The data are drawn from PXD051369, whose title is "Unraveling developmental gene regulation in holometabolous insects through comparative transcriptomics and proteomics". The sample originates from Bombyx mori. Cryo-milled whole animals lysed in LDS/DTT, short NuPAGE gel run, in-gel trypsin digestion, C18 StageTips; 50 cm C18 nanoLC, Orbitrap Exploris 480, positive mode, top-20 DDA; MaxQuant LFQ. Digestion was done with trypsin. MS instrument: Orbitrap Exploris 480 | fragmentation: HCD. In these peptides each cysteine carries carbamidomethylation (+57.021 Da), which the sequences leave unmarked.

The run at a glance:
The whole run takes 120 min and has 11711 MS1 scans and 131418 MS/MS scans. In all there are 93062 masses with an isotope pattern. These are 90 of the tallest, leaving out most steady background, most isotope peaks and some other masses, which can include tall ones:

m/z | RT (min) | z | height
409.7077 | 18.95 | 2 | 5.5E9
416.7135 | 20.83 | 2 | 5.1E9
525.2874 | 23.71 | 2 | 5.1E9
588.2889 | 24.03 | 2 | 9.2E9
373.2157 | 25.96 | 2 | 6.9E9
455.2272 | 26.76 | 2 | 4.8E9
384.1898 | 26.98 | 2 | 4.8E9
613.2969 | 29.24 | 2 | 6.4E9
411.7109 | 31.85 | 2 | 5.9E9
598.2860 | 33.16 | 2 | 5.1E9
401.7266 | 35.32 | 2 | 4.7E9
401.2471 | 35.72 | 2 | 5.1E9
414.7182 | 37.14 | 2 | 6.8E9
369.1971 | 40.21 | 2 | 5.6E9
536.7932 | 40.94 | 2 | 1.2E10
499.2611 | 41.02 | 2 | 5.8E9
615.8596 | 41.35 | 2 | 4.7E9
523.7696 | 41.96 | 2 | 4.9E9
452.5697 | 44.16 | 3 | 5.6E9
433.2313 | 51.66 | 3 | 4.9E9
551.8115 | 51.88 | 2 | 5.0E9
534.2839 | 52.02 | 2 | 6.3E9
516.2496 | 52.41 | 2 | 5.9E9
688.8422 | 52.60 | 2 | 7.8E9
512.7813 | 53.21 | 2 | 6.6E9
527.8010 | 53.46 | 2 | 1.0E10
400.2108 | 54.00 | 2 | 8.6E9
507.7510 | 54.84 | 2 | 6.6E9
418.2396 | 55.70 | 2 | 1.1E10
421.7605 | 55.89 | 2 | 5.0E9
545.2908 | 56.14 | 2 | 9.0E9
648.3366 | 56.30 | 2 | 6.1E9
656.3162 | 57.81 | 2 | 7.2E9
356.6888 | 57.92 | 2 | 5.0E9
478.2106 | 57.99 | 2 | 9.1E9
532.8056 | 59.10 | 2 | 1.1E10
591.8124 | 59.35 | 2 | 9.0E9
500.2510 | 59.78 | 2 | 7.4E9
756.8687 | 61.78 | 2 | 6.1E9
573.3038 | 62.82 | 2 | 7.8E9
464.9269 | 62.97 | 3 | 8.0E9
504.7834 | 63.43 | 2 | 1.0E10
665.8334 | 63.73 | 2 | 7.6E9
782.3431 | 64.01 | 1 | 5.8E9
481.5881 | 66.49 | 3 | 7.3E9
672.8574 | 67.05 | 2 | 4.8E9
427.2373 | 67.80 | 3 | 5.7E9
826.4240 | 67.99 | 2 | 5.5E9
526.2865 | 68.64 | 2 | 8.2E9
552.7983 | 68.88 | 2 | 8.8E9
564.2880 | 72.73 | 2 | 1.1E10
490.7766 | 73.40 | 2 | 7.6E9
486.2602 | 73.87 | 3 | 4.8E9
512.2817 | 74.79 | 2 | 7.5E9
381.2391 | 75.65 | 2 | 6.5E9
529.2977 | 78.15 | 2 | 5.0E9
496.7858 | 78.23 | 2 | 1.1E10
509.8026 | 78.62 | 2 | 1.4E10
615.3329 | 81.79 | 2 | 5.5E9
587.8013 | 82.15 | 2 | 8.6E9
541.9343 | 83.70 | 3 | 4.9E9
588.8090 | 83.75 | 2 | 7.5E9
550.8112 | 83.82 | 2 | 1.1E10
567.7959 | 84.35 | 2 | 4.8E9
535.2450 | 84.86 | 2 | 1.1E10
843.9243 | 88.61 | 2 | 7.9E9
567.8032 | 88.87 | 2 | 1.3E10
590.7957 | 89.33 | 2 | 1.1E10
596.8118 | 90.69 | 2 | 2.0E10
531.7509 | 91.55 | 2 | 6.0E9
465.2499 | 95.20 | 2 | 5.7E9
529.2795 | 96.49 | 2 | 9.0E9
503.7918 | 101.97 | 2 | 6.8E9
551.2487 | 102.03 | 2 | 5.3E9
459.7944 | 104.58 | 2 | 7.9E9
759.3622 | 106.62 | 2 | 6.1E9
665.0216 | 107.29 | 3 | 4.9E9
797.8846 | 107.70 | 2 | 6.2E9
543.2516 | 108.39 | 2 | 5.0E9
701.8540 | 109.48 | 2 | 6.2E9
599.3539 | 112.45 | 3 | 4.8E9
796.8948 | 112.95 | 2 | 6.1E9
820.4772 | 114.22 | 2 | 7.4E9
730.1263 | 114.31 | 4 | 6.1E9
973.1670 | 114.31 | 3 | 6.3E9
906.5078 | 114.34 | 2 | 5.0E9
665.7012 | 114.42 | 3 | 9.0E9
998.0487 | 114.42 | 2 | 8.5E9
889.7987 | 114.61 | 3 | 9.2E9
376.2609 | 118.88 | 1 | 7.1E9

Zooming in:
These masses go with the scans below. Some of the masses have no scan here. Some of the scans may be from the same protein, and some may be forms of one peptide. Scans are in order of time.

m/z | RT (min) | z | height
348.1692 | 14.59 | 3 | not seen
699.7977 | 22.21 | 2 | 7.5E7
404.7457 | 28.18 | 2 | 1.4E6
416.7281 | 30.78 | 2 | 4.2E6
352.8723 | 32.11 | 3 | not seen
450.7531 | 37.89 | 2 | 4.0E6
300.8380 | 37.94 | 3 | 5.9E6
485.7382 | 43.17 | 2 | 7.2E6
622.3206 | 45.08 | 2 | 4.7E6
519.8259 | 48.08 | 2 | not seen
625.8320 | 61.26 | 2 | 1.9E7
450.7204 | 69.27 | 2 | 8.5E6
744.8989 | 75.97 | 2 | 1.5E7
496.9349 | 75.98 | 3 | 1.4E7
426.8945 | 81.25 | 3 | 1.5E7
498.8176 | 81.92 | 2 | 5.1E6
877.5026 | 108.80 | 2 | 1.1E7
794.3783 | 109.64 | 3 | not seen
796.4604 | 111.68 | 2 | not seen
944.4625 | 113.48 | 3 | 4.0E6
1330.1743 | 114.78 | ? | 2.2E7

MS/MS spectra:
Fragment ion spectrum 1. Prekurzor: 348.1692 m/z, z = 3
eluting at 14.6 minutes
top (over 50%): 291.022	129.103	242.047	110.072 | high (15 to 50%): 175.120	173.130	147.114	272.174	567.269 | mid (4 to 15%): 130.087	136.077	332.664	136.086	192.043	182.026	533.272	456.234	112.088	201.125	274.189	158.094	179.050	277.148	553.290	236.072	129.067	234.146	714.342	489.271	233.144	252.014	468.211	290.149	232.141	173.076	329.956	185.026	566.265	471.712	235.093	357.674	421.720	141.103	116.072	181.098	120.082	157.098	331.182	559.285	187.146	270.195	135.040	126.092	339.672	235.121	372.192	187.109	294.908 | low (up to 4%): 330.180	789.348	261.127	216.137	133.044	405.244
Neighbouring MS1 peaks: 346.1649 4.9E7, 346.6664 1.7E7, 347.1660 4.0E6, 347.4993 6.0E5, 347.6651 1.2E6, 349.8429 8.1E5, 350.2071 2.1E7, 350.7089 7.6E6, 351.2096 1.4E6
Explained peaks: none made
Assignment: no peptide assigned

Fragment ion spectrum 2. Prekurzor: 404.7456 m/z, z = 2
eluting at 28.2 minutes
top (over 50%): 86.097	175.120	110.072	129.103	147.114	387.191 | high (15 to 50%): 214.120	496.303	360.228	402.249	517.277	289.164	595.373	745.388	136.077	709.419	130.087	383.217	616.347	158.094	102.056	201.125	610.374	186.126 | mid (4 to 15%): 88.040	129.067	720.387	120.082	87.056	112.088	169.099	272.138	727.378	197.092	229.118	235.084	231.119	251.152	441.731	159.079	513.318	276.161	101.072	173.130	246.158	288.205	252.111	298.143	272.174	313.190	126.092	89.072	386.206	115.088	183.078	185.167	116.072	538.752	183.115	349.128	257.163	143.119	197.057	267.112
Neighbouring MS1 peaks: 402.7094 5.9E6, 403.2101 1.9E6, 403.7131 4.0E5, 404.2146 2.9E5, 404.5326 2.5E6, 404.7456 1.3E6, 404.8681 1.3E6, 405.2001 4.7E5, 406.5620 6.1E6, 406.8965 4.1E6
Explained peaks: imm L/I at 86.097, imm N at 87.056, imm H at 110.072, imm R-NH3 at 112.088, y(1)-NH3 at 158.094, y(1) at 175.120, a(2) at 186.126, b(2)-NH3 at 197.092, b(2) at 214.120, y(2) at 246.158, IH internal at 251.152, b(3) at 313.190, y(3) at 383.217, y(4) at 496.303, y(5) at 595.373, y(6) at 709.419
Assignment: VNVIHAR - very high
Source protein: MHD domain-containing protein (A0A8R2LWQ7)
Probably co-isolated: TNNHEVDLNR, 3+, precursor 404.53. Ions: y(2) at 289.164, y(3) at 402.249, y(4) at 517.277, y(5) at 616.347, y(6) at 745.388

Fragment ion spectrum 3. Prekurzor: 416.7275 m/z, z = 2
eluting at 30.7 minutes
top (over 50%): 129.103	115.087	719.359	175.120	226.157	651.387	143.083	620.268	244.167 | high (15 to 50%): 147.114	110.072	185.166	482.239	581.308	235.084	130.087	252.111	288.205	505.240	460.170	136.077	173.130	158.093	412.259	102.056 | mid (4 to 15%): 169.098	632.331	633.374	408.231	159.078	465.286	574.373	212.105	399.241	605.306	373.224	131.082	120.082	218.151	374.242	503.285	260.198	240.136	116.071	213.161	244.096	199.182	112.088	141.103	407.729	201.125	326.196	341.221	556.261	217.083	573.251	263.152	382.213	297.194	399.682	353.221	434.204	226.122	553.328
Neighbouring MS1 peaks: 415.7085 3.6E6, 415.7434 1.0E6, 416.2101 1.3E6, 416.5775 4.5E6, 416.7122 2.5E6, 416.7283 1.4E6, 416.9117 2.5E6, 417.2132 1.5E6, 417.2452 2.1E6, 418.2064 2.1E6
Explained peaks: imm E at 102.056, y(1)-H2O at 129.103, y(1)-NH3 at 130.087, y(1) at 147.114, a(2) at 173.130, b(2) at 201.125, y(2) at 260.198, y(3) at 374.242, y(4) at 503.285, b(5) at 573.251, y(5) at 632.331, y(6) at 719.359
Assignment: ISEENIK - high
Source protein: MHD domain-containing protein (A0A8R2LWQ7)

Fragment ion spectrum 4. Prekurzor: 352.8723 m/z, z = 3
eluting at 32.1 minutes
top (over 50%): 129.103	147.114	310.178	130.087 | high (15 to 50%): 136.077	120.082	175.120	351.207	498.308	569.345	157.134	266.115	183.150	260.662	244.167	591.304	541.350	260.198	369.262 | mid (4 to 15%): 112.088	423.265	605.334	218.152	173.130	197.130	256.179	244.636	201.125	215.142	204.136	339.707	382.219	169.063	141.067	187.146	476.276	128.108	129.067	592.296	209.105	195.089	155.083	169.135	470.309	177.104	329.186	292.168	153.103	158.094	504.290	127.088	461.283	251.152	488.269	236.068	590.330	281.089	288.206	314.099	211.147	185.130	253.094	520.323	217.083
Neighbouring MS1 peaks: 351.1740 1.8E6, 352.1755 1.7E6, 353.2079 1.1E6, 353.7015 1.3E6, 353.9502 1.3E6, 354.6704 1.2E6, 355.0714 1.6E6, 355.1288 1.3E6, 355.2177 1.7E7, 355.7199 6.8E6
Explained peaks: imm R-NH3 at 112.088, imm F at 120.082, y(1)-H2O at 129.103, y(1)-NH3 at 130.087, y(1) at 147.114, y(4)++ at 244.636, b(2) at 256.179, y(3) at 351.207, b(3) at 369.262, b(7)++ at 382.219, y(4) at 488.269, b(4) at 498.308, a(5) at 541.350, b(5) at 569.345
Assignment: RVLEAHGFK - very high
Source protein: 4-nitrophenylphosphatase (A0A8R2AI74)

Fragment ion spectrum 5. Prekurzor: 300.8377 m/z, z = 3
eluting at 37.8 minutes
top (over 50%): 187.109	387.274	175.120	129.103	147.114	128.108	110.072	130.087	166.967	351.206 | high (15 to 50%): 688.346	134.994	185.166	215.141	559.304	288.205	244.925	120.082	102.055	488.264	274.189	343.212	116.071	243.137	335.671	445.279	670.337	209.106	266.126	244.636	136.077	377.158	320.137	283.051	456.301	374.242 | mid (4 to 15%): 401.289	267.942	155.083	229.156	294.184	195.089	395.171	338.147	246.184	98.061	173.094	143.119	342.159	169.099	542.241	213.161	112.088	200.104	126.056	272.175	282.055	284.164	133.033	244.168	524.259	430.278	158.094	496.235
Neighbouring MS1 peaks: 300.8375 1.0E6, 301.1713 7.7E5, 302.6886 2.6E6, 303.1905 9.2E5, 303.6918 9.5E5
Against scan 4, the neutral mass is about 156.10 Da lighter. Recurring here: that scan's y(1), y(3), y(4) and y(4)++. Shifted by that mass: scan 4's b(3) to 213.161 (b(2) here).
Explained peaks: imm E at 102.055, imm H at 110.072, imm F at 120.082, y(1)-H2O at 129.103, y(1)-NH3 at 130.087, y(1) at 147.114, a(2) at 185.166, b(2) at 213.161, y(4)++ at 244.636, AHG internal at 266.126, y(2) at 294.184, EAH-H2O internal at 320.137, y(6)-H2O++ at 335.671, EAH internal at 338.147, HGF internal at 342.159, y(3) at 351.206, EAHG internal at 395.171, y(4) at 488.264, y(5) at 559.304, y(6)-H2O at 670.337, y(6) at 688.346
Assignment: VLEAHGFK - very high
Source protein: 4-nitrophenylphosphatase (A0A8R2AI74)

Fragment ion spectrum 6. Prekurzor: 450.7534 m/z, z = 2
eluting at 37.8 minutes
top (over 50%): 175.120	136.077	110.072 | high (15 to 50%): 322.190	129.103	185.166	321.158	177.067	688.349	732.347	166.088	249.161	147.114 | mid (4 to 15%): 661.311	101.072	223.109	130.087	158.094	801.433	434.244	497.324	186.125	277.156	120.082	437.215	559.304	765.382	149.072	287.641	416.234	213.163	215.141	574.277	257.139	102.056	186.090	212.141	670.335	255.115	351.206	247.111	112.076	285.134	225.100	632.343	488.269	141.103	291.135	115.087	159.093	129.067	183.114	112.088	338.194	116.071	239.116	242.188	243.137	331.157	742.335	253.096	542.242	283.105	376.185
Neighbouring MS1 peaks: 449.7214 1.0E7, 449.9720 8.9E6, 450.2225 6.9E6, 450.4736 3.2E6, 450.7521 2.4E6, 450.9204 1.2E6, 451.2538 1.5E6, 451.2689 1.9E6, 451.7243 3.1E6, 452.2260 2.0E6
Same neutral mass as scan 5, at another charge and at about the same time. Recurring here: that scan's b(2), y(1), y(3), y(4), y(5) and y(6).
Explained peaks: imm E at 102.056, imm H at 110.072, imm F at 120.082, y(1)-H2O at 129.103, y(1)-NH3 at 130.087, y(1) at 147.114, a(2) at 185.166, b(2) at 213.163, y(2)-NH3 at 277.156, y(3) at 351.206, y(4) at 488.269, y(5) at 559.304, y(6)-H2O at 670.335, y(6) at 688.349, y(7) at 801.433
Assignment: VLEAHGFK - very high
Source protein: 4-nitrophenylphosphatase (A0A8R2AI74)

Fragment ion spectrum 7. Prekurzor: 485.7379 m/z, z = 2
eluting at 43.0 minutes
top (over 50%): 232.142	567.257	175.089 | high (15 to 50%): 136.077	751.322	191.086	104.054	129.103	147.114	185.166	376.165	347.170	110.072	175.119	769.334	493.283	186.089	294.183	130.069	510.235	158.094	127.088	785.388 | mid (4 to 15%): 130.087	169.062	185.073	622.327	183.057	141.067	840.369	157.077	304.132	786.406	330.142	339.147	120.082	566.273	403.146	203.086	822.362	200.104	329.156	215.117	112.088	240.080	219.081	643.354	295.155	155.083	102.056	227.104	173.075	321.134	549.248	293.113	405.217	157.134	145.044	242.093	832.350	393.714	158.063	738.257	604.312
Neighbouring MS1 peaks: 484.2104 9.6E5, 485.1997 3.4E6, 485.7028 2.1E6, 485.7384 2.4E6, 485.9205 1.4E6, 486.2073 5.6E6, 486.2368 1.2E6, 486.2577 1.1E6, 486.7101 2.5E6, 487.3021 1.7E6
Explained peaks: imm E at 102.056, imm F at 120.082, y(1)-H2O at 129.103, y(1)-NH3 at 130.087, imm Y at 136.077, y(1) at 147.114, a(2) at 158.094, b(2)-NH3 at 169.062, b(2) at 186.089, y(2) at 294.183, y(3)-NH3 at 405.217, y(4) at 493.283, y(5)-H2O at 604.312, y(5) at 622.327, y(6) at 785.388
Assignment: ANYEAQFK - high
Source protein: 4-nitrophenylphosphatase (A0A8R2AI74)

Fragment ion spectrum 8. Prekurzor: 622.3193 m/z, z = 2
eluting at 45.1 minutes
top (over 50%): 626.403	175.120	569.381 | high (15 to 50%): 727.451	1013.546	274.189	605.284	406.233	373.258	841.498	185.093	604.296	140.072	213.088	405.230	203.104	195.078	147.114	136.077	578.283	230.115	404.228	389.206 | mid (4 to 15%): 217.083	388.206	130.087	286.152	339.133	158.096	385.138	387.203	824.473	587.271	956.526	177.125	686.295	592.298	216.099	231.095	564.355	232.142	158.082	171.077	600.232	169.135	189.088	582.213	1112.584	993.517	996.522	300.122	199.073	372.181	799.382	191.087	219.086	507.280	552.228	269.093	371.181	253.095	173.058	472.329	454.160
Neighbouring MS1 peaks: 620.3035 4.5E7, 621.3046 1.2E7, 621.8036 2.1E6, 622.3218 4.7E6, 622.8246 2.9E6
Explained peaks: y(1)-NH3 at 158.096, GD internal at 173.058, y(1) at 175.120, a(2) at 203.104, b(2)-H2O at 213.088, NT internal at 216.099, y(2) at 274.189, y(3) at 373.258, b(4)-H2O at 385.138, y(4) at 472.329, y(10)++ at 507.280, y(5) at 569.381, b(6)-H2O at 600.232, y(6) at 626.403, y(7) at 727.451, y(8)-NH3 at 824.473, y(8) at 841.498, y(9) at 956.526, y(10)-NH3 at 996.522, y(10) at 1013.546
Assignment: ETGDNTGPVVVR - very high
Source protein: CDGSH iron-sulfur domain-containing protein 2 homologue (A0A8R2AKM5)

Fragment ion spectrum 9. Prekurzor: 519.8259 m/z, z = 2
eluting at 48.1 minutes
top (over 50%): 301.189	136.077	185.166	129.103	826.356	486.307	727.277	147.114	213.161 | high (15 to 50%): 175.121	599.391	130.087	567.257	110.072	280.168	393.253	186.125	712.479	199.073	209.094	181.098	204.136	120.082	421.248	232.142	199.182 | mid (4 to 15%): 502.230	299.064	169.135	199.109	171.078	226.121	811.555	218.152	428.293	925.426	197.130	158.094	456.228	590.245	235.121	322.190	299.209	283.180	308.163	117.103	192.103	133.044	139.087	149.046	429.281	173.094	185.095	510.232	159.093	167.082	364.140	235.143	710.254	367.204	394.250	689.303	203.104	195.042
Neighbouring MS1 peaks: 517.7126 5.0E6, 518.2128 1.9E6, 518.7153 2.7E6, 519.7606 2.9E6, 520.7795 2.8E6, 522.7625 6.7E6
Explained peaks: y(1)-H2O at 129.103, y(1)-NH3 at 130.087, y(1) at 147.114, y(2)-H2O at 186.125, a(2) at 199.109, y(2) at 204.136, b(2)-H2O at 209.094, y(5)-NH3++ at 235.143, y(3)-H2O at 283.180, LGK internal at 299.209, y(3) at 301.189, b(3)-H2O at 308.163, b(4)-H2O at 421.248, y(4) at 429.281, y(5) at 486.307, y(6) at 599.391, y(7) at 712.479
Assignment: EPVLLGKPGK isolated at M+1 - very high
Source protein: 4-nitrophenylphosphatase (A0A8R2AI74)

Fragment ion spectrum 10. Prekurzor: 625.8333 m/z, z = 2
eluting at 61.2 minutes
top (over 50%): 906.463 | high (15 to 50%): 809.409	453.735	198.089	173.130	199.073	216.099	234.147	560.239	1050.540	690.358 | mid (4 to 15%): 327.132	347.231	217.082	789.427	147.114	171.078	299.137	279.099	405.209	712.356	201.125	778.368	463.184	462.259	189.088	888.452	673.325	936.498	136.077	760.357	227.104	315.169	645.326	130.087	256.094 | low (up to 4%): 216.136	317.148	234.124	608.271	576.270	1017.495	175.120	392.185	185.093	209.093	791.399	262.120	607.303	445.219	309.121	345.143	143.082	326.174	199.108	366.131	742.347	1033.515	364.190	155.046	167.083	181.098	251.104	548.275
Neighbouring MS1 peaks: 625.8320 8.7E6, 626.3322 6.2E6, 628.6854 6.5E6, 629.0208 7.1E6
Explained peaks: a(2) at 173.130, y(1) at 175.120, b(2) at 201.125, b(3) at 315.169, y(6)-NH3 at 673.325, y(6) at 690.358, y(7) at 789.427, y(8) at 936.498, y(9)-NH3 at 1033.515, y(9) at 1050.540
Assignment: TVNFVSNNSIR - moderate / TVNFVSNNSLR - very low
Source protein: 4-nitrophenylphosphatase (A0A8R2AI74)

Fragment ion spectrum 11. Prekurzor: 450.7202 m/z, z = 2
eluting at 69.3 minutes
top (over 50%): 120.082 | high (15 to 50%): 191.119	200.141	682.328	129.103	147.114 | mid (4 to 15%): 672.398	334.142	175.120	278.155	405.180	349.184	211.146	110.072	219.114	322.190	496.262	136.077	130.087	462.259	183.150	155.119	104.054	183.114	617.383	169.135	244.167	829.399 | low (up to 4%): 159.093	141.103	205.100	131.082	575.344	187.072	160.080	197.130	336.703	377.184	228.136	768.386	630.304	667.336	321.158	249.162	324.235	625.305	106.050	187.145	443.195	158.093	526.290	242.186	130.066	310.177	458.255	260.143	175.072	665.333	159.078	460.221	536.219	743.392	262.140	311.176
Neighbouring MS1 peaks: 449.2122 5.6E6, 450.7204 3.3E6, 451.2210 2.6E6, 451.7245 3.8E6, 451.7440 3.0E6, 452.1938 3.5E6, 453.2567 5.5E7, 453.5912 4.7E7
Explained peaks: imm M at 104.054, imm F at 120.082, y(1)-H2O at 129.103, y(1)-NH3 at 130.087, y(1) at 147.114, GE-CO internal at 159.078, GE internal at 187.072, a(2) at 191.119, FG internal at 205.100, b(2) at 219.114, y(2)-H2O at 260.143, y(2) at 278.155, FGE internal at 334.142, a(4) at 377.184, b(4) at 405.180, y(4) at 496.262, y(5) at 625.305, y(6) at 682.328, y(7) at 829.399
Assignment: AFGEFAMK - very high
Source protein: 4-nitrophenylphosphatase (A0A8R2AI74)

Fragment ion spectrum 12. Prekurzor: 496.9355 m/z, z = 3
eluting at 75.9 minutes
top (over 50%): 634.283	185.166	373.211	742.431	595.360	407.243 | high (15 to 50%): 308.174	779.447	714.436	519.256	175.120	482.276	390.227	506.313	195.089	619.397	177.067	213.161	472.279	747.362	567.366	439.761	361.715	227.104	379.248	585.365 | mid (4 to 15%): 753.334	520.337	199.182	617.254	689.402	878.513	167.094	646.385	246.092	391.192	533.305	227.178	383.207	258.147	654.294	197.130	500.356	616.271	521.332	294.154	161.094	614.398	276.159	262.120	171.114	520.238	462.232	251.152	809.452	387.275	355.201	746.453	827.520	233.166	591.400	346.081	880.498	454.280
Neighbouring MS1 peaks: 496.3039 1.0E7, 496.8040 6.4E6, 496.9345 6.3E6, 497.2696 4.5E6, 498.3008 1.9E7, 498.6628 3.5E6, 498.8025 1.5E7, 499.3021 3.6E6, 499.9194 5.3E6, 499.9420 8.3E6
Explained peaks: y(1) at 175.120, b(3) at 383.207, y(3) at 391.192, a(4) at 454.280, y(4) at 462.232, b(4) at 482.276, y(5) at 519.256, a(5) at 567.366, b(5) at 595.360, y(6)-H2O at 616.271, y(6)-NH3 at 617.254, y(6) at 634.283, a(6) at 714.436, b(6) at 742.431, y(7) at 747.362
Assignment: RPEVLFIN[Deamidated]GATDR - very high
Source protein: 4-nitrophenylphosphatase (A0A8R2AI74)

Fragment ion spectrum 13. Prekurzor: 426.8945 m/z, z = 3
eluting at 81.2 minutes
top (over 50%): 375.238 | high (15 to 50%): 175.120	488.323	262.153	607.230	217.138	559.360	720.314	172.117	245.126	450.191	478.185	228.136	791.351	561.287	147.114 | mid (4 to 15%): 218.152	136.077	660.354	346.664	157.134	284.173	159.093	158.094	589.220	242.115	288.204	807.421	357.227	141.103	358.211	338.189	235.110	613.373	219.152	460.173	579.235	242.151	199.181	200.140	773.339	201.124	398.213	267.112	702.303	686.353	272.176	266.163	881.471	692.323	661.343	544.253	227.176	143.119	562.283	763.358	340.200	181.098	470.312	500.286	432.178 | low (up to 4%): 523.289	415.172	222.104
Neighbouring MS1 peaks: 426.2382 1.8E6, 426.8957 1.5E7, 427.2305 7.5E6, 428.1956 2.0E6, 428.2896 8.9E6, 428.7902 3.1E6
Explained peaks: imm Y at 136.077, y(1) at 147.114, a(2) at 217.138, y(2)-H2O at 266.163, y(2) at 284.173, y(3) at 398.213, y(4)-NH3 at 544.253, y(4) at 561.287, y(5) at 660.354, y(6) at 807.421, b(8) at 881.471
Assignment: MIGGLFVYNHK - very high
Source protein: MHD domain-containing protein (A0A8R2LWQ7)

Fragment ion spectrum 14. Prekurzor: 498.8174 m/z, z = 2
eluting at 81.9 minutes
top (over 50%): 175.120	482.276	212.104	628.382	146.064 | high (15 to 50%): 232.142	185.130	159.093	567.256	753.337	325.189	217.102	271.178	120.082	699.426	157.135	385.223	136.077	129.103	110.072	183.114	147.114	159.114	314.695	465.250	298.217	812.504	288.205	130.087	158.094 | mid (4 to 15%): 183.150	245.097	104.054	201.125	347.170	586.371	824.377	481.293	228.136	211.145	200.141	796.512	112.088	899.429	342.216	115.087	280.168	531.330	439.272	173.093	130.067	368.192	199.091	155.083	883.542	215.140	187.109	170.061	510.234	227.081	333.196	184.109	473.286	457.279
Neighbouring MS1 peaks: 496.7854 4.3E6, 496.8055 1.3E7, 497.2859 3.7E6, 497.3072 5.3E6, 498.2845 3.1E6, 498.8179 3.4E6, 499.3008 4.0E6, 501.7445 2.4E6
Explained peaks: imm R-NH3 at 112.088, a(2) at 157.135, y(1)-NH3 at 158.094, y(1) at 175.120, b(2) at 185.130, y(2)-NH3 at 271.178, y(2) at 288.205, b(3) at 298.217, y(6)++ at 314.695, y(4)-NH3 at 457.279, y(5) at 531.330, y(6) at 628.382, y(7) at 699.426, y(8) at 812.504, y(9) at 883.542
Assignment: LALAPGSVLR - very high
Source protein: Nuclear pore membrane glycoprotein 210 (A0A8R2R2V3)

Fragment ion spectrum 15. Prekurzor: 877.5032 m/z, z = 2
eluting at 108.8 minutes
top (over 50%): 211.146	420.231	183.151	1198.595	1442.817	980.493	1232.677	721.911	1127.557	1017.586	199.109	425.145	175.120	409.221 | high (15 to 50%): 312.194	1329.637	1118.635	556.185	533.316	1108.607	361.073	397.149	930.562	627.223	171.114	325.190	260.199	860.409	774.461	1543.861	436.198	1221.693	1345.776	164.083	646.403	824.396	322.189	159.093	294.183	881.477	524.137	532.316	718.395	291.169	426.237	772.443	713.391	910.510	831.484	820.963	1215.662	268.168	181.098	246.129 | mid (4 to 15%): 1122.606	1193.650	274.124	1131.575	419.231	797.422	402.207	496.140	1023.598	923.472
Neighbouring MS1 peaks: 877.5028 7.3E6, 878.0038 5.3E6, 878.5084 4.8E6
Explained peaks: PT-CO internal at 171.114, PT-H2O internal at 181.098, a(2) at 183.151, PT internal at 199.109, b(2) at 211.146, IC-CO internal at 246.129, y(2) at 260.199, IC internal at 274.124, b(3)-H2O at 294.183, b(3) at 312.194, PLN internal at 325.190, y(3) at 420.231, TPLN internal at 426.237, y(4) at 533.316, y(5) at 646.403, y(13)++ at 721.911, y(14)++ at 772.443, y(6) at 774.461, y(15)++ at 820.963, b(9) at 881.477, y(9) at 1017.586, b(11) at 1108.607, y(10) at 1118.635, b(12) at 1221.693, y(11) at 1232.677, y(13) at 1442.817, y(14) at 1543.861
Assignment: IPTPLNTSGVQLICLK - very high
Source protein: MHD domain-containing protein (A0A8R2LWQ7)

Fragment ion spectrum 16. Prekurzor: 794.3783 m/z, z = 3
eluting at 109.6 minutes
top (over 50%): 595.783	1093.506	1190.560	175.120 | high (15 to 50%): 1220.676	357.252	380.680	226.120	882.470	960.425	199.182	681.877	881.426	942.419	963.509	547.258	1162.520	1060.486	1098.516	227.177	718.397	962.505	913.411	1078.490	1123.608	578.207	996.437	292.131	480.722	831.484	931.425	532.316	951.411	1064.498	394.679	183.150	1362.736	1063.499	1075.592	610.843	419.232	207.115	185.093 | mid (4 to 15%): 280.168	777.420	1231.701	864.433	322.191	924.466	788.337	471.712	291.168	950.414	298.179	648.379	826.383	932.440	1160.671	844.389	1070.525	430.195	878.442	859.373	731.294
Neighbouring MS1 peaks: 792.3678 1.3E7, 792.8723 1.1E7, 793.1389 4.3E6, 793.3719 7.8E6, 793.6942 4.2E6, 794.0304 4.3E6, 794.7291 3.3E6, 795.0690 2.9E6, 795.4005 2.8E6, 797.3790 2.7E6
Explained peaks: y(1) at 175.120, y(9)++ at 547.258, y(10)++ at 595.783, b(7)-H2O at 826.383, b(7) at 844.389, y(7) at 881.426, b(8)-H2O at 913.411, b(8) at 931.425, b(9)-H2O at 1060.486, b(9) at 1078.490, y(9) at 1093.506, y(10) at 1190.560
Assignment: FETEHSISFIPPDGEFELMR - high
Source protein: MHD domain-containing protein (A0A8R2LWQ7)

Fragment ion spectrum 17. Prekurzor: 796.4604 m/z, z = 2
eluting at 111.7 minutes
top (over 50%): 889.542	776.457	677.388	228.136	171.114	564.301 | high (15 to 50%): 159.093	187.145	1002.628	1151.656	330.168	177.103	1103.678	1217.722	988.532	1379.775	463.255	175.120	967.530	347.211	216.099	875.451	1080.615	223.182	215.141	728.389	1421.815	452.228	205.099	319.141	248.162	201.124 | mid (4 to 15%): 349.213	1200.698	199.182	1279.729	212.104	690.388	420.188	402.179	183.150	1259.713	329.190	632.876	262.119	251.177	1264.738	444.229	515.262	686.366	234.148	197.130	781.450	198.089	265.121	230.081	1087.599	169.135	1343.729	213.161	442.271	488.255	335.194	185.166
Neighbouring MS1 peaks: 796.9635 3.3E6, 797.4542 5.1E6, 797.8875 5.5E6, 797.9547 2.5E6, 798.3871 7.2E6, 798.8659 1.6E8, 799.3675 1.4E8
Explained peaks: b(2) at 171.114, GF-CO internal at 177.103, LV-CO internal at 185.166, TL-CO internal at 187.145, TL-H2O internal at 197.130, NT-H2O internal at 198.089, GF internal at 205.099, LV internal at 213.161, TL internal at 215.141, NT internal at 216.099, b(3) at 228.136, y(2) at 248.162, FN internal at 262.119, GFN internal at 319.141, y(3) at 349.213, GFNT internal at 420.188, NTLL internal at 442.271, y(4) at 463.255, y(5) at 564.301, y(6) at 677.388, y(7) at 776.457, y(8) at 889.542, y(9) at 1002.628, y(10) at 1103.678, y(11)-NH3 at 1200.698, y(11) at 1217.722, y(13) at 1421.815
Assignment: AVGFNTLLVLTNTTK - very high
Source protein: 4-nitrophenylphosphatase (A0A8R2AI74)

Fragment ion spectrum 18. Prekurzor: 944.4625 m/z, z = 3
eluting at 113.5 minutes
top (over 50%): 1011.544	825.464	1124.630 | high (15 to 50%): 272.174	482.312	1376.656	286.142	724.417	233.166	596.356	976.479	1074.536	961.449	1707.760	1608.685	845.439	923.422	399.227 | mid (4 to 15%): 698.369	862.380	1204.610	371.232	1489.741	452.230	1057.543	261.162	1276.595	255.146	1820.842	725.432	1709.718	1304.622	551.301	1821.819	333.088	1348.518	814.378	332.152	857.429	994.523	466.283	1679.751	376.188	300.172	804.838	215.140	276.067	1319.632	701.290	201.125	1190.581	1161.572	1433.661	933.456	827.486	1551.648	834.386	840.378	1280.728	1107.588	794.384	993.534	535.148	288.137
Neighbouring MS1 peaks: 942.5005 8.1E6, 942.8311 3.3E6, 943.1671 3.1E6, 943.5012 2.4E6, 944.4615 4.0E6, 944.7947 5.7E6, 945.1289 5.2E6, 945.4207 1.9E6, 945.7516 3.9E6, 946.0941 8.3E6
Explained peaks: LS internal at 201.125, a(2) at 233.166, y(2)-NH3 at 255.146, b(2) at 261.162, y(2) at 272.174, DC internal at 276.067, WT internal at 288.137, IW internal at 300.172, CDG internal at 333.088, b(3) at 376.188, y(4) at 482.312, y(5) at 596.356, y(6) at 724.417, b(14)++ at 804.838, y(7) at 825.464, a(7) at 834.386, b(7) at 862.380, a(8) at 933.456, b(8) at 961.449, y(8)-H2O at 993.534, y(8)-NH3 at 994.523, y(8) at 1011.544, b(9) at 1074.536, y(9) at 1124.630, b(10) at 1161.572, b(11) at 1276.595, y(11) at 1280.728, b(13) at 1551.648, b(14) at 1608.685, a(15) at 1679.751, b(15) at 1707.760, b(16) at 1820.842
Assignment: FLDSFDHVLSDCDGVIWTQNPLPR - very high
Source protein: 4-nitrophenylphosphatase (A0A8R2AI74)
Probably co-isolated: IGDLLGDFSLFEDKYR, 2+, precursor 944.48. Ions: b(3) at 286.142, b(4) at 399.227, y(3) at 466.283, y(8) at 1057.543, y(9) at 1204.610, y(10) at 1319.632, y(11) at 1376.656, y(12) at 1489.741

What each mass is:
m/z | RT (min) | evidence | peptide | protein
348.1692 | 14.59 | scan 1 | no label | -
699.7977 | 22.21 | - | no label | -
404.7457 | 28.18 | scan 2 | VNVIHAR | MHD domain-containing protein (A0A8R2LWQ7)
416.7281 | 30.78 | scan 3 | ISEENIK | MHD domain-containing protein (A0A8R2LWQ7)
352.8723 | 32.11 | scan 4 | RVLEAHGFK | 4-nitrophenylphosphatase (A0A8R2AI74)
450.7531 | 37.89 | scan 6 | VLEAHGFK | 4-nitrophenylphosphatase (A0A8R2AI74)
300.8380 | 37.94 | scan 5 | VLEAHGFK | 4-nitrophenylphosphatase (A0A8R2AI74)
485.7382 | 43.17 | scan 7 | ANYEAQFK | 4-nitrophenylphosphatase (A0A8R2AI74)
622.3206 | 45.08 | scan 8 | ETGDNTGPVVVR | CDGSH iron-sulfur domain-containing protein 2 homologue (A0A8R2AKM5)
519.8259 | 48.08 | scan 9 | EPVLLGKPGK isolated at M+1 | 4-nitrophenylphosphatase (A0A8R2AI74)
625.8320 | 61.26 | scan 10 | TVNFVSNNSIR (I or L uncertain) | 4-nitrophenylphosphatase (A0A8R2AI74)
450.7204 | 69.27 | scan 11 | AFGEFAMK | 4-nitrophenylphosphatase (A0A8R2AI74)
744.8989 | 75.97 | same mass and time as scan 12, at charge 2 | RPEVLFIN[Deamidated]GATDR | 4-nitrophenylphosphatase (A0A8R2AI74)
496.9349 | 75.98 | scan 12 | RPEVLFIN[Deamidated]GATDR | 4-nitrophenylphosphatase (A0A8R2AI74)
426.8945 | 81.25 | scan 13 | MIGGLFVYNHK | MHD domain-containing protein (A0A8R2LWQ7)
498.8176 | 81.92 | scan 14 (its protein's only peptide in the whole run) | LALAPGSVLR | Nuclear pore membrane glycoprotein 210 (A0A8R2R2V3) (rests on one peptide)
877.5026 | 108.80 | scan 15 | IPTPLNTSGVQLICLK | MHD domain-containing protein (A0A8R2LWQ7)
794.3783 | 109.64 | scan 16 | FETEHSISFIPPDGEFELMR | MHD domain-containing protein (A0A8R2LWQ7)
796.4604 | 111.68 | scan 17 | AVGFNTLLVLTNTTK | 4-nitrophenylphosphatase (A0A8R2AI74)
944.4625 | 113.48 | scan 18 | FLDSFDHVLSDCDGVIWTQNPLPR | 4-nitrophenylphosphatase (A0A8R2AI74)
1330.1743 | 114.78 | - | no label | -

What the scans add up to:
- Scans 2, 3, 13, 15 and 16: 5 peptides of MHD domain-containing protein (A0A8R2LWQ7). These scans cover residues 1-11, 34-40, 96-102, 262-281 and 329-344 of its 440 residues.
- Scans 4, 5, 6, 7, 9, 10, 11, 12, 17 and 18: 9 peptides of 4-nitrophenylphosphatase (A0A8R2AI74). These scans cover residues 19-42, 56-66, 69-76, 117-125, 175-187, 214-231 and 257-271 of its 296 residues.